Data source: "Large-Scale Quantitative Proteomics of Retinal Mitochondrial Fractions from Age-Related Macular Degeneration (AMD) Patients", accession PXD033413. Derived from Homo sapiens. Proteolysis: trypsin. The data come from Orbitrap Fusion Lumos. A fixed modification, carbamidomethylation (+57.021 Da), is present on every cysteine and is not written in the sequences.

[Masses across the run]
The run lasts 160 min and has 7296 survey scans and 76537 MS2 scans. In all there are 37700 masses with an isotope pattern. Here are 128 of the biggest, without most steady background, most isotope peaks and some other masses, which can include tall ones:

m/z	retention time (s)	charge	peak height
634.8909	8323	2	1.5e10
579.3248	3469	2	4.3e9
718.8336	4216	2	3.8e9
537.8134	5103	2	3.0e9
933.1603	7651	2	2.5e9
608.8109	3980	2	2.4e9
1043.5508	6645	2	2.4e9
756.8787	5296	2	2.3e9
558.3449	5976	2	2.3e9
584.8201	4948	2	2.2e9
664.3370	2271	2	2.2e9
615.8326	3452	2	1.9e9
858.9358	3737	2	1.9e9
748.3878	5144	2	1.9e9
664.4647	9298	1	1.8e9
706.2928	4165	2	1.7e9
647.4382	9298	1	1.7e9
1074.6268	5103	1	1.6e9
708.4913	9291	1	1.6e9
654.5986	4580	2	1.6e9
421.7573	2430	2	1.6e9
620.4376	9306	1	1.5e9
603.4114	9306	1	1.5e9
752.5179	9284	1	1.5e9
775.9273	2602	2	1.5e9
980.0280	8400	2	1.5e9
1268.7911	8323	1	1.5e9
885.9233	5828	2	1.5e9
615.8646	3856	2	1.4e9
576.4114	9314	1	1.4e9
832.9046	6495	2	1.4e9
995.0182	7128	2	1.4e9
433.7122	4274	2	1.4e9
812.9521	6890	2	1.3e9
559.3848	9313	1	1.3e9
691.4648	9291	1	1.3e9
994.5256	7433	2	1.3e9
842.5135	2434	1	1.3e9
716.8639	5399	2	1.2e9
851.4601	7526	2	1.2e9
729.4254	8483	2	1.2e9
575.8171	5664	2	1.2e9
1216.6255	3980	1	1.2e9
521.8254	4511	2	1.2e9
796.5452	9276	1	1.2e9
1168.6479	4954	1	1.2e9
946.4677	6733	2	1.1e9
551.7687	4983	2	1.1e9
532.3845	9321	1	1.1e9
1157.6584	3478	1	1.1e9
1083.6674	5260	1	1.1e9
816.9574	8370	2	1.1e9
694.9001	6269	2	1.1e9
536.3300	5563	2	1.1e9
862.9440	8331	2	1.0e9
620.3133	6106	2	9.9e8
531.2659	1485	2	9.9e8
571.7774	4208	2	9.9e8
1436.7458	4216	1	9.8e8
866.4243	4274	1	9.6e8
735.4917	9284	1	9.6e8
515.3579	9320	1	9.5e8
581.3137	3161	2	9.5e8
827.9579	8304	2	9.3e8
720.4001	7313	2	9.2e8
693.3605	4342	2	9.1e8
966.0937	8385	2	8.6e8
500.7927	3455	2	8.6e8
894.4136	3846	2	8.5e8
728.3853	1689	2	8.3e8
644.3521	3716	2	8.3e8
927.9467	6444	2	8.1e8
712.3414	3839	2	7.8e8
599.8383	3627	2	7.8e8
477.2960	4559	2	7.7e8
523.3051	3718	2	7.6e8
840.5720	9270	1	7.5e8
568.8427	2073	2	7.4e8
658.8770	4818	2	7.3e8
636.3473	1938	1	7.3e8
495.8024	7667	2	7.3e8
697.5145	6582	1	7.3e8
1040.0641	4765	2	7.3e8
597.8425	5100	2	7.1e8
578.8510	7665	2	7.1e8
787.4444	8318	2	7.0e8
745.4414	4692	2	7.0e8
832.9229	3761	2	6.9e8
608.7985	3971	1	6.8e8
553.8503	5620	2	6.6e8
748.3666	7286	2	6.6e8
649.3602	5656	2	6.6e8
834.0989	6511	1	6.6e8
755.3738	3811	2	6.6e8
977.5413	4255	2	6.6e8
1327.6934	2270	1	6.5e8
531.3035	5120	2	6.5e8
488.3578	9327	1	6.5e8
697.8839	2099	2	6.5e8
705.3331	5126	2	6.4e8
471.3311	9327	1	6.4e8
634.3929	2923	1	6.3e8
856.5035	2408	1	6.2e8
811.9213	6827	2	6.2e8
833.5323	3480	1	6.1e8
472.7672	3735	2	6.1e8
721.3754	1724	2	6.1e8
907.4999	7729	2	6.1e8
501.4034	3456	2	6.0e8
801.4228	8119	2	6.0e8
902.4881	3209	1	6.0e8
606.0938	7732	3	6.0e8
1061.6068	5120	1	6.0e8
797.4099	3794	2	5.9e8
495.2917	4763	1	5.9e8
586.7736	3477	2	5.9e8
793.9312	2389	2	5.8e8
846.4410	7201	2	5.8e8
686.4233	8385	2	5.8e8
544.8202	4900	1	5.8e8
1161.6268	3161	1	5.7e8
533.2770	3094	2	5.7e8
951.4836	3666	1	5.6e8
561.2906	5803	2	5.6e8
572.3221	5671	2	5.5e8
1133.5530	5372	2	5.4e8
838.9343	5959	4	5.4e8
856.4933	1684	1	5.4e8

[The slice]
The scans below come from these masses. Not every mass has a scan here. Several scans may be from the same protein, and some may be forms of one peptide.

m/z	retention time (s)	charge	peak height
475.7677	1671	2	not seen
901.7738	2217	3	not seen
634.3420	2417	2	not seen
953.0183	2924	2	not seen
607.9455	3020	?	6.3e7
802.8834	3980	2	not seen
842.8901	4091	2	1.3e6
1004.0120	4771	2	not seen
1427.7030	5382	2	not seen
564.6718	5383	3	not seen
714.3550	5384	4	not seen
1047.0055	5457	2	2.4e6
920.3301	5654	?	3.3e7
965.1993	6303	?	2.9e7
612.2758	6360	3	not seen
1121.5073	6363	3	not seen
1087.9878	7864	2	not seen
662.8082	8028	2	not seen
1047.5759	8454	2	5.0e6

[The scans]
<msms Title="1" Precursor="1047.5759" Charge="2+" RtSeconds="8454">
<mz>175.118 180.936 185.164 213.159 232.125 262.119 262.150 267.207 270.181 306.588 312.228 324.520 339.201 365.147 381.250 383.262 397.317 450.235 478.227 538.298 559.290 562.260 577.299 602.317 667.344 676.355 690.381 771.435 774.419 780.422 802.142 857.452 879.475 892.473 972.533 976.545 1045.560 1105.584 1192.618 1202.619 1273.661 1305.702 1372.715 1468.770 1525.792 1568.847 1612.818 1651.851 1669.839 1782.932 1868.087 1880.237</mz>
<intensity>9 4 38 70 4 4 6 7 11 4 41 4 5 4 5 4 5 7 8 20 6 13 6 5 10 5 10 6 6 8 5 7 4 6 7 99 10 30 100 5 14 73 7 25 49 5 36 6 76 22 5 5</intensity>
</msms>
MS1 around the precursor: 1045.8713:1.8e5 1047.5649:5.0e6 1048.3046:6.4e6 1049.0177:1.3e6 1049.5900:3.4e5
Possible peptides:
1. VLVLGSGYISEPVLEYLSR	0.99
Fragment assignments: 1192.618 y10, 976.545 y8, 1669.839 y15, 1305.702 y11, 213.159 b2, 1525.792 y13, 312.228 b3, 185.164 a2, 1612.818 y14, 1105.584 y9, 1468.770 y12, 1782.932 y16, 538.298 y4, 270.181 internal VLG, 667.344 y5, 175.118 y1, 780.422 y6, 262.150 y2, 771.435 b8-H2O, 602.317 internal PVLEY, 383.262 internal LVLG, 365.147 internal GSGY

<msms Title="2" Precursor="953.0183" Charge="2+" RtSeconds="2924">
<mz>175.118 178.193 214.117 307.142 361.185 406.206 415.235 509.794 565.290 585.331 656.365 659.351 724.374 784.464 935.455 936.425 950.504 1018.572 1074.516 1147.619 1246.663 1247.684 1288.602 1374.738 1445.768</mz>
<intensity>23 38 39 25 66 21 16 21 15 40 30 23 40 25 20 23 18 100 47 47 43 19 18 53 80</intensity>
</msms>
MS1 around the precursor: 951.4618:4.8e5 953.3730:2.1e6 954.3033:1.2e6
Possible peptides:
1. VNFVAGAVEPHKAPALER	0.99
Fragment assignments: 1018.572 y9, 1445.768 y14, 361.185 b3, 1374.738 y13, 1147.619 y10, 585.331 y5, 214.117 b2, 656.365 y6, 784.464 y7, 175.118 y1, 659.351 b7, 509.794 y9^2+

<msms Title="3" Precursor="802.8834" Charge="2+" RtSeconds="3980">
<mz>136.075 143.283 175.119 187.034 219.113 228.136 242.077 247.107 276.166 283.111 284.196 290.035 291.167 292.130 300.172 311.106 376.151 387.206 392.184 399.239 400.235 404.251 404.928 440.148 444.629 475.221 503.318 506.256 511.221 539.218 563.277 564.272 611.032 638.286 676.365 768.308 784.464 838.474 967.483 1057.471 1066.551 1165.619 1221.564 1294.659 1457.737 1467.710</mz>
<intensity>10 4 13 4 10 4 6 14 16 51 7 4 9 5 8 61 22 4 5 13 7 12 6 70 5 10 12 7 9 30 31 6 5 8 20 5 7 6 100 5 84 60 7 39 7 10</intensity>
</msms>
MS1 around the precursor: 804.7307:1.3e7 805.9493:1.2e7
Possible peptides:
1. M(ox)YEVVYQIGTETR	0.99
Fragment assignments: 967.483 y8, 1066.551 y9, 440.148 b3, 311.106 b2, 1165.619 y10, 283.111 a2, 1294.659 y11, 563.277 y5, 539.218 b4, 376.151 b3-CH4SO, 676.365 y6, 276.166 y2, 247.107 b2-CH4SO, 175.119 y1, 136.075 imm Y, 475.221 b4-CH4SO, 511.221 a4, 638.286 b5, 1457.737 y12, 506.256 y4, 292.130 internal YQ, 392.184 internal YEV

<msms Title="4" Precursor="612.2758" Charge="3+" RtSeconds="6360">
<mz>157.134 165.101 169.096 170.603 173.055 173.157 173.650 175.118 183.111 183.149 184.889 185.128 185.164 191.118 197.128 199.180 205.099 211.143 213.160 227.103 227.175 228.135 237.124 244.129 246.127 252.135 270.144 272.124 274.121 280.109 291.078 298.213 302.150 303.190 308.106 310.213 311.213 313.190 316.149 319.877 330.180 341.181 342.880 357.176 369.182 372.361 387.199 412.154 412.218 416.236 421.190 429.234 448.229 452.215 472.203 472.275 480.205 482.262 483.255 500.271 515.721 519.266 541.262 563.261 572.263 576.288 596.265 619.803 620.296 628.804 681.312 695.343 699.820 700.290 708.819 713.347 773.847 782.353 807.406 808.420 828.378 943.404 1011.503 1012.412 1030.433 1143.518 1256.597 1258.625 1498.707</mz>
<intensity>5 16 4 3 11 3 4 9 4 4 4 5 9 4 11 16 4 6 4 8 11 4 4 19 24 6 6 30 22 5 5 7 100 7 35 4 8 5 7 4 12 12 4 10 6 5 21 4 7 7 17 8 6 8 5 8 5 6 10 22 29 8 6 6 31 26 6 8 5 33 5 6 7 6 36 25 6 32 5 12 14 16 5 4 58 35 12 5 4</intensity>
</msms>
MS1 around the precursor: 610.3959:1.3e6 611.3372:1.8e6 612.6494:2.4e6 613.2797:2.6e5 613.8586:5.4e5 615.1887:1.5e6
Possible peptides:
1. DGVFCLLSDDHGASWR	0.99
Fragment assignments: 1030.433 y9, 708.819 y12^2+, 308.106 internal FC, 1143.518 y10, 628.804 y11^2+, 782.353 y13^2+, 572.263 y10^2+, 272.124 b3, 515.721 y9^2+, 576.288 y5, 713.347 y6, 246.127 internal CL-CO, 274.121 internal CL, 244.129 a3, 421.190 internal FCL, 199.180 internal LL-CO, 943.404 y8, 828.378 y7, 1256.597 y11, 173.055 b2, 227.175 internal LL, 357.176 y6^2+, 175.118 y1, 519.266 y4, 619.803 y11-H2O^2+, 429.234 internal LLSD, 699.820 y12-H2O^2+, 316.149 internal LSD, 563.261 y10-H2O^2+, 448.229 y3, 695.343 y6-H2O, 773.847 y13-NH3^2+, 472.203 y8^2+, 280.109 internal FC-CO, 620.296 y11-NH3^2+, 1012.412 y9-H2O

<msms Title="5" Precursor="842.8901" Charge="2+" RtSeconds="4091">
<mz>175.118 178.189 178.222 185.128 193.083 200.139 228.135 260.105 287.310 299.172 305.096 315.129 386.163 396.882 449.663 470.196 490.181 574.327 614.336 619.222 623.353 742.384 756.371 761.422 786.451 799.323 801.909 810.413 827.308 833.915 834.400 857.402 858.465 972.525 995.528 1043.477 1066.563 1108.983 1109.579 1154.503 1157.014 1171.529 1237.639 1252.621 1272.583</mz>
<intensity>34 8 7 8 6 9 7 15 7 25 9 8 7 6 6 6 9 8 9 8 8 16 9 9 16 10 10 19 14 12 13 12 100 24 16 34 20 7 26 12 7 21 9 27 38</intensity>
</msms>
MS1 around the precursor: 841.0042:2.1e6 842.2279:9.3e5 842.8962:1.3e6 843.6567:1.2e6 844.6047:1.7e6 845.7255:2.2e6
Possible peptides:
1. (ac)-MMQGEAHPSASLIDR	0.99
Fragment assignments: 858.465 y8, 175.118 y1, 1252.621 y12, 1066.563 y10, 995.528 y9, 827.308 b7, 799.323 a7, 490.181 b4, 761.422 y7, 756.371 y14^2+, 305.096 b2, 315.129 internal QGE, 619.222 b5

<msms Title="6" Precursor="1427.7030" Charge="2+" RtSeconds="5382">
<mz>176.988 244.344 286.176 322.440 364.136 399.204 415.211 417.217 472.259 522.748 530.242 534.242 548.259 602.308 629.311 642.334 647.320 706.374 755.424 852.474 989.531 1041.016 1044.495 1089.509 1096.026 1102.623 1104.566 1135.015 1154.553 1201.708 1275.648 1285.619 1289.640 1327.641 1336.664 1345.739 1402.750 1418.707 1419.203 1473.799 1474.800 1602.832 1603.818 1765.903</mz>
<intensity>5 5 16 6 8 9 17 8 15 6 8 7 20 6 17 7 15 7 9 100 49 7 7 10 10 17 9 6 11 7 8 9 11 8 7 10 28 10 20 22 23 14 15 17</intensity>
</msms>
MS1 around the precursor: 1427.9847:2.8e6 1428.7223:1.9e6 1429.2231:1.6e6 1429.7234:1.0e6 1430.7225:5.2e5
Possible peptides:
1. LATMMVQGQEYEAGGSVIHPLNLHMK	0.99
Fragment assignments: 852.474 y7, 989.531 y8, 1402.750 y13, 1474.800 y14 13C, 1473.799 y14, 1419.203 parent-NH3^2+, 548.259 b5, 1102.623 y9, 1765.903 y16, 415.211 y3, 629.311 b6-H2O, 286.176 b3, 647.320 b6, 1602.832 y15, 1345.739 y12, 1418.707 parent-H2O^2+, 1096.026 y20-NH3^2+, 1089.509 b10, 1104.566 y20^2+, 399.204 b4-H2O, 755.424 y6, 364.136 internal TMM, 530.242 b5-H2O, 417.217 b4, 1201.708 y10, 706.374 internal PLNLHM, 642.334 y5

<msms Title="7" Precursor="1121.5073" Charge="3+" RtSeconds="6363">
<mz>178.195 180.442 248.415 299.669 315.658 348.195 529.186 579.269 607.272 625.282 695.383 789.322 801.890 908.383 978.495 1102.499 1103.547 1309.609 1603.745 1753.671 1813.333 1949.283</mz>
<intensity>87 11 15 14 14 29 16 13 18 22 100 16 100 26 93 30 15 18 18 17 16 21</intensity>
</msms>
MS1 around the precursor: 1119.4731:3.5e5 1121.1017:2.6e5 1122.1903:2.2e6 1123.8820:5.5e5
Possible peptides:
1. DPDSNPYSLLDTSEPEPPVDSEPGEPPPASAR	0.60
Fragment assignments: 695.383 y7, 801.890 y16^2+, 978.495 y10, 1102.499 b10, 348.195 y7^2+, 625.282 internal PPVDSE, 1309.609 y13, 529.186 b5, 299.669 y6^2+

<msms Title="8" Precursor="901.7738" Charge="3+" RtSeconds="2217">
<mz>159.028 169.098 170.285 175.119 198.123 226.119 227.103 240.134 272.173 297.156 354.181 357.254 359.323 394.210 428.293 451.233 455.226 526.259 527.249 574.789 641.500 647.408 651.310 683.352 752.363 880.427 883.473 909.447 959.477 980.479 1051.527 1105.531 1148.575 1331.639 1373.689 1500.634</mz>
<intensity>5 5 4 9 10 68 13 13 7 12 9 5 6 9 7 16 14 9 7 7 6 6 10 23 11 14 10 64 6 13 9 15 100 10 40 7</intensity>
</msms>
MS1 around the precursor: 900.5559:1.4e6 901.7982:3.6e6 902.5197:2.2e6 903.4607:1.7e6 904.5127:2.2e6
Possible peptides:
1. GAPEPAQTQPQPQPQPAAPEGPEQPR	0.99
Fragment assignments: 1148.575 y11, 226.119 b3, 909.447 y8, 1373.689 y13, 683.352 y6, 451.233 internal QPQP, 1105.531 b11, 455.226 y8^2+, 880.427 b9, 240.134 internal PAA, 980.479 y9, 227.103 internal PE, 297.156 internal PAQ, 752.363 b8, 198.123 a3, 651.310 b7, 1051.527 y10, 526.259 y10^2+, 394.210 internal PQPA, 175.119 y1, 354.181 internal QPQ, 272.173 y2, 574.789 y11^2+, 169.098 internal AP

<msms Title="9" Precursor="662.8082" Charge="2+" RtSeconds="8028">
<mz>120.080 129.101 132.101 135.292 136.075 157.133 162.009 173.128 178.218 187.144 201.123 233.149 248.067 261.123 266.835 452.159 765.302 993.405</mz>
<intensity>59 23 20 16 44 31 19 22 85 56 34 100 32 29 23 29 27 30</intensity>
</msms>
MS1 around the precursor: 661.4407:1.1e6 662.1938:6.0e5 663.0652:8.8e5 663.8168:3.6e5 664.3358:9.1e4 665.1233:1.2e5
Possible peptides:
1. SCEMTGVLDVTL	0.90
Fragment assignments: 233.149 y2, 248.067 b2, 993.405 b9, 765.302 b7, 132.101 y1

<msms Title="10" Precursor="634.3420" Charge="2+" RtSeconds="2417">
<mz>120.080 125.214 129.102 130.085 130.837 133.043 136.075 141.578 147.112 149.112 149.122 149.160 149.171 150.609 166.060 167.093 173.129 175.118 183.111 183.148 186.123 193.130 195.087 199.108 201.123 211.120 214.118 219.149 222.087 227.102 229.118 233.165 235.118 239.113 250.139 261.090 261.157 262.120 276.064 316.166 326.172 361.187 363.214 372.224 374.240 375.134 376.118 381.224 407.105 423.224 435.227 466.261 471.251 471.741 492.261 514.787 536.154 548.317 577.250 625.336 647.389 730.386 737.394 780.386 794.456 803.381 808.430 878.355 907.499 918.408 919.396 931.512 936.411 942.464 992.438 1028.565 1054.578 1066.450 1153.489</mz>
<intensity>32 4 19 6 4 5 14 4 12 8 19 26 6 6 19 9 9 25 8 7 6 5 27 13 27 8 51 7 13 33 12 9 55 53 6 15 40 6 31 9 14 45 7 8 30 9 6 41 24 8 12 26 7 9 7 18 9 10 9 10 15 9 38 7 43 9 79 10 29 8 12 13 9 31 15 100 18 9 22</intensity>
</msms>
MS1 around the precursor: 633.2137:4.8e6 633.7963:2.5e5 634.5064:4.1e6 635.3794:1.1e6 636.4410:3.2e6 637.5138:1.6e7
Relative to scan 2, this peptide measures about 637.35 Da lighter. Recurring here: scan 2's b2 and b3. Shifted by that mass: that scan's y7 to 147.112 (y1 here), y9 to 381.224 (y3 here), y13 to 737.394 (y7 here), y14 to 808.430 (y8 here).
Possible peptides:
1. VNFVAGAVEPHK	0.99
Fragment assignments: 808.430 y8, 214.118 b2, 361.187 b3, 381.224 y3, 737.394 y7, 120.080 imm F, 907.499 y9, 129.102 y1-H2O, 326.172 internal VEP, 147.112 y1, 625.336 parent-H2O^2+, 492.261 y4-H2O, 363.214 y3-H2O, 186.123 a2, 130.085 y1-NH3
Another precursor seems to contribute: THPHFVIPYR, charge 2, m/z 633.84; its peaks: 175.118 y1, 239.113 b2, 548.317 y4, 647.389 y5, 794.456 y6, 931.512 y7, 1028.565 y8

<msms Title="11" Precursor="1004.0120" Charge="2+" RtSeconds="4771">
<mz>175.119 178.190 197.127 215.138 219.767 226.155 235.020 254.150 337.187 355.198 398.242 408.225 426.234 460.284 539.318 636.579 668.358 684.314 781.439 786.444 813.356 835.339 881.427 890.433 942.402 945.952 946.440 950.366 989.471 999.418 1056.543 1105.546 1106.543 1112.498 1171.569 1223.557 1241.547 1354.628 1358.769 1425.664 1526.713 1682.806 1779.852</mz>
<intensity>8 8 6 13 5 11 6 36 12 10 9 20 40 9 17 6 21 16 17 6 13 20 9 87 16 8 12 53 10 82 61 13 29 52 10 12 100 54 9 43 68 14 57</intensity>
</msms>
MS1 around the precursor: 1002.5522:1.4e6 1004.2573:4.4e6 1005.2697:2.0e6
Possible peptides:
1. KVPGVTAIELGEETCTFR	0.99
Fragment assignments: 1241.547 y10, 890.433 y16^2+, 999.418 y8, 1526.713 y13, 1779.852 y16, 1354.628 y11, 1112.498 y9, 1425.664 y12, 426.234 internal PGVTA, 254.150 internal VPG, 539.318 internal PGVTAI, 684.314 y5, 942.402 y7, 1682.806 y15, 813.356 y6, 355.198 internal PGVT, 881.427 y16-H2O^2+, 175.119 y1, 197.127 internal VP
Another precursor seems to contribute: DRGPMYDDPTLPEGWTR, charge 2, m/z 1003.46; its peaks: 835.339 b7, 950.366 b8, 1056.543 y9, 1171.569 y10

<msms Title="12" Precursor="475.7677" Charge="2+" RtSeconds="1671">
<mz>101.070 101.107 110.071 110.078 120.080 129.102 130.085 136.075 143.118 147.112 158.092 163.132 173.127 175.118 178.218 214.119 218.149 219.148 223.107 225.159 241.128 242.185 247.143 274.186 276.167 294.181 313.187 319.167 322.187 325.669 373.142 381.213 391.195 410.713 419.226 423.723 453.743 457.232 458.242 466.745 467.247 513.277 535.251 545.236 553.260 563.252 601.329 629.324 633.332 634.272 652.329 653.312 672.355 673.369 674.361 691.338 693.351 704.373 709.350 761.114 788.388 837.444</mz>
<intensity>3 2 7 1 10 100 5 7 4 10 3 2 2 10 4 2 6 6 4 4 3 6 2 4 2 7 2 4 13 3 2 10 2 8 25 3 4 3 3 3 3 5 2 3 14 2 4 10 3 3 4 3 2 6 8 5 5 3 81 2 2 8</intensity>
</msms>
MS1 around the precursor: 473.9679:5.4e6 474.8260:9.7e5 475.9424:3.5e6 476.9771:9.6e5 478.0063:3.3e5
Possible peptides:
1. LKGVGDSFK	0.99
Fragment assignments: 129.102 y1-H2O, 709.350 y7, 419.226 y8^2+, 553.260 y5, 381.213 y3, 147.112 y1, 120.080 imm F, 837.444 y8, 410.713 y8-NH3^2+, 294.181 y2, 242.185 b2, 219.148 b5-H2O^2+, 691.338 y7-H2O, 130.085 y1-NH3, 652.329 y6, 225.159 b2-NH3, 535.251 y5-H2O, 214.119 internal GVG, 101.107 imm K

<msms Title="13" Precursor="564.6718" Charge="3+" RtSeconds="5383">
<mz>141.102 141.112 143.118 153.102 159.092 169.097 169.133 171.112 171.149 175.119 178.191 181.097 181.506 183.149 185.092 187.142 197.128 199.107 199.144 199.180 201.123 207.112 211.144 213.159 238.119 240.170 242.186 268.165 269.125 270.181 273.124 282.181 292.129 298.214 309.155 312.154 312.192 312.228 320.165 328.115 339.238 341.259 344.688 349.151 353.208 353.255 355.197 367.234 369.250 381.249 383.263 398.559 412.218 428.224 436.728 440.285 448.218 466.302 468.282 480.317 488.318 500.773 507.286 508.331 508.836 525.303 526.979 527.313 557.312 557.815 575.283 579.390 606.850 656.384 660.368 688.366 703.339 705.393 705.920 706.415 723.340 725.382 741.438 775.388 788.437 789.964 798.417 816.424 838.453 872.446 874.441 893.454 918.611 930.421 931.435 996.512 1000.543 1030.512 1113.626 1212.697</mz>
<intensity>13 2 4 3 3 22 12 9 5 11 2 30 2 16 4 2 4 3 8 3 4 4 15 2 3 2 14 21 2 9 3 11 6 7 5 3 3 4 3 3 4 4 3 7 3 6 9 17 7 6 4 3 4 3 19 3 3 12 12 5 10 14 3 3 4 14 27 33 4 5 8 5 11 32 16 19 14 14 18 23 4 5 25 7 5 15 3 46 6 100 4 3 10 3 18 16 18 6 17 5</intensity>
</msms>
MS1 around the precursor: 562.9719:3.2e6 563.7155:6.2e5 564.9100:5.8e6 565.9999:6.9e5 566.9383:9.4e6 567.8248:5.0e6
Possible peptides:
1. LPAVVVLKPDGDVLTR	0.99
Fragment assignments: 872.446 y8, 527.313 y15^3+ 13C, 656.384 y12^2+, 526.979 y15^3+, 741.438 y14^2+, 706.415 y13^2+ 13C, 268.165 internal PAV, 436.728 y8^2+, 1000.543 y9, 705.920 y13^2+, 1113.626 y10, 367.234 internal PAVV, 183.149 a2, 660.368 y6, 211.144 b2, 789.964 y15^2+, 500.773 y9^2+, 466.302 internal PAVVV, 606.850 y11^2+, 282.181 b3, 175.119 y1, 488.318 y4, 270.181 internal AVV, 369.250 internal AVVV, 775.388 y7, 298.214 internal VVV, 353.255 a4, 381.249 b4, 480.317 b5, 579.390 b6, 557.815 y10^2+ 13C, 1212.697 y11, 557.312 y10^2+, 312.228 internal VVL, 339.238 internal LKP

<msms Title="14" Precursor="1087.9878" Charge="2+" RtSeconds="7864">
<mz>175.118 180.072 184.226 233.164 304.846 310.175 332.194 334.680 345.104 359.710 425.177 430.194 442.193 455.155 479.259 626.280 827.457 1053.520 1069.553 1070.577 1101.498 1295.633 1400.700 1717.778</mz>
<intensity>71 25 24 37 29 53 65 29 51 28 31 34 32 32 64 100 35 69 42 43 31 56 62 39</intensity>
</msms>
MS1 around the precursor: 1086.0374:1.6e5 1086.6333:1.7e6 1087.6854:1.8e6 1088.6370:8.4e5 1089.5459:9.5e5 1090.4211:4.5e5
Possible peptides: unassigned

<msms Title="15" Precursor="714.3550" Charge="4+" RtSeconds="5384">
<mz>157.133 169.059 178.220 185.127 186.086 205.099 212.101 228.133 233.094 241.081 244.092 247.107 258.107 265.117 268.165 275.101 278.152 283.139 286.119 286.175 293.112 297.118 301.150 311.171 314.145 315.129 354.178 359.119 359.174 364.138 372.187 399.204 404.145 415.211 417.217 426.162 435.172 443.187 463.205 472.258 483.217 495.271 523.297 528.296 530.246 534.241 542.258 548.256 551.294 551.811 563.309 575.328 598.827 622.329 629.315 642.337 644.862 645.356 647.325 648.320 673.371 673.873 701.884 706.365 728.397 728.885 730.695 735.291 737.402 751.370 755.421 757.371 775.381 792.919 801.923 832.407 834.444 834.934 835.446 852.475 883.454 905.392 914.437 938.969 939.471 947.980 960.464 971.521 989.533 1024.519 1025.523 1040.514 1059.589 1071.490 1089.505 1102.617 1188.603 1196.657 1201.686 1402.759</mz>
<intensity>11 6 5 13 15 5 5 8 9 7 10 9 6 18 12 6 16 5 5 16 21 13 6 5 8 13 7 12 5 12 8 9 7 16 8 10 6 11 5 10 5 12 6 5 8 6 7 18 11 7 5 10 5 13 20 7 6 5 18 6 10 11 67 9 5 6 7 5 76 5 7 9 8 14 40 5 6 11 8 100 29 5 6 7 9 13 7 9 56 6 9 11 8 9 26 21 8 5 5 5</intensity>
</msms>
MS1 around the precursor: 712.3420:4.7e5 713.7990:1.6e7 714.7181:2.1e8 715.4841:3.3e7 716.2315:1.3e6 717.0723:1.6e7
The same neutral mass as scan 6, at another charge and at about the same time. Recurring here: scan 6's y3, y5, y6, y7, y8, y9, y10 and y13.
Possible peptides:
1. LATMMVQGQEYEAGGSVIHPLNLHMK	0.99
Fragment assignments: 852.475 y7, 737.402 y14^2+, 701.884 y13^2+, 989.533 y8, 801.923 y15^2+, 883.454 y16^2+, 1089.505 b10, 293.112 internal EY, 1102.617 y9, 629.315 b6-H2O, 548.256 b5, 265.117 internal EY-CO, 647.325 b6, 278.152 y2, 415.211 y3, 286.175 b3, 186.086 internal QG, 792.919 y15-H2O^2+, 315.129 internal GQE, 947.980 y17^2+, 297.118 internal GQE-H2O, 185.127 b2, 495.271 y8^2+, 268.165 b3-H2O, 1040.514 y19^2+, 157.133 a2, 443.187 internal QGQE, 673.873 y12^2+ 13C, 575.328 internal PLNLH, 673.371 y12^2+, 706.365 internal PLNLHM, 1071.490 b10-H2O, 399.204 b4-H2O, 233.094 internal TM, 939.471 y17-NH3^2+, 757.371 b7-H2O, 228.133 internal VQ, 417.217 b4, 775.381 b7, 314.145 internal QGQ, 835.446 y7-NH3, 530.246 b5-H2O, 551.811 y9^2+, 755.421 y6, 642.337 y5, 960.464 b9, 938.969 y17-H2O^2+, 644.862 y11^2+, 258.107 internal QE, 728.885 y14-NH3^2+, 914.437 y25^3+, 435.172 internal ATMM, 275.101 internal EY-H2O, 301.150 internal GGSV, 1402.759 y13, 205.099 internal TM-CO, 359.174 internal MVQ, 728.397 y14-H2O^2+, 832.407 b8, 463.205 internal TMMV, 528.296 y4, 1201.686 y10

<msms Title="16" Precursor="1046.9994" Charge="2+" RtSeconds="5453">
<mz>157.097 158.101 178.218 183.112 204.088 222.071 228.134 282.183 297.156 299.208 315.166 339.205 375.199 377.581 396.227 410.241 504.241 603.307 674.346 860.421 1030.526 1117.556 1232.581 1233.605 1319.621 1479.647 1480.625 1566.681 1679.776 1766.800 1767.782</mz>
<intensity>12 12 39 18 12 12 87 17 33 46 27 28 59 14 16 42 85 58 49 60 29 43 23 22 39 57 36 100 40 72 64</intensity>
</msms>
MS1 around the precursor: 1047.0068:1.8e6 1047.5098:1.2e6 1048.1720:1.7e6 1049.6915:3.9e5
Possible peptides:
1. VGAVSLSCSDSGLWAVEGGNK	0.99
Fragment assignments: 1566.681 y15, 228.134 b3, 504.241 y5, 1766.800 y17, 860.421 y8, 375.199 y4, 603.307 y6, 1479.647 y14, 674.346 y7, 1117.556 y11, 1679.776 y16, 1319.621 y13, 1030.526 y10, 315.166 internal GAVS, 1232.581 y12, 396.227 b5-H2O, 157.097 b2

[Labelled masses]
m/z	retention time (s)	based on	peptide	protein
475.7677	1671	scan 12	LKGVGDSFK	HYOU1
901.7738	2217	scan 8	GAPEPAQTQPQPQPQPAAPEGPEQPR	MMP24OS
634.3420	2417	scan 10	VNFVAGAVEPHK	TCIRG1
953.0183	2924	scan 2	VNFVAGAVEPHKAPALER	TCIRG1
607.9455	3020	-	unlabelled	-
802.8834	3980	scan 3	M(ox)YEVVYQIGTETR	PCYOX1
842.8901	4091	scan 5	(ac)-MMQGEAHPSASLIDR	TMEM209
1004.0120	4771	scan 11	KVPGVTAIELGEETCTFR	FXR2
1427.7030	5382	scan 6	LATMMVQGQEYEAGGSVIHPLNLHMK	PCYOX1
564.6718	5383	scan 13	LPAVVVLKPDGDVLTR	NXNL1
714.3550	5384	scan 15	LATMMVQGQEYEAGGSVIHPLNLHMK	PCYOX1
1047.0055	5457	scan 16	VGAVSLSCSDSGLWAVEGGNK	PCYOX1
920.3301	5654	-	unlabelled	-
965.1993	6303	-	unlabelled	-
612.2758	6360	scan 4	DGVFCLLSDDHGASWR	NEU1
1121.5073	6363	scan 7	DPDSNPYSLLDTSEPEPPVDSEPGEPPPASAR (uncertain)	FXR2, if the peptide is right
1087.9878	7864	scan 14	unlabelled	-
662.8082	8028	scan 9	SCEMTGVLDVTL	DHRSX
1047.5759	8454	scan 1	VLVLGSGYISEPVLEYLSR	AASS

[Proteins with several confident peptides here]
- Scans 2 and 10: 2 peptides of V-type proton ATPase 116 kDa subunit a 3 (TCIRG1, Q13488). These scans cover residues 167-184 of its 830 residues.
- Scans 3, 6, 15 and 16: 3 peptides of Prenylcysteine oxidase 1 (PCYOX1, Q9UHG3). These scans cover residues 75-100, 235-255 and 292-304 of its 505 residues.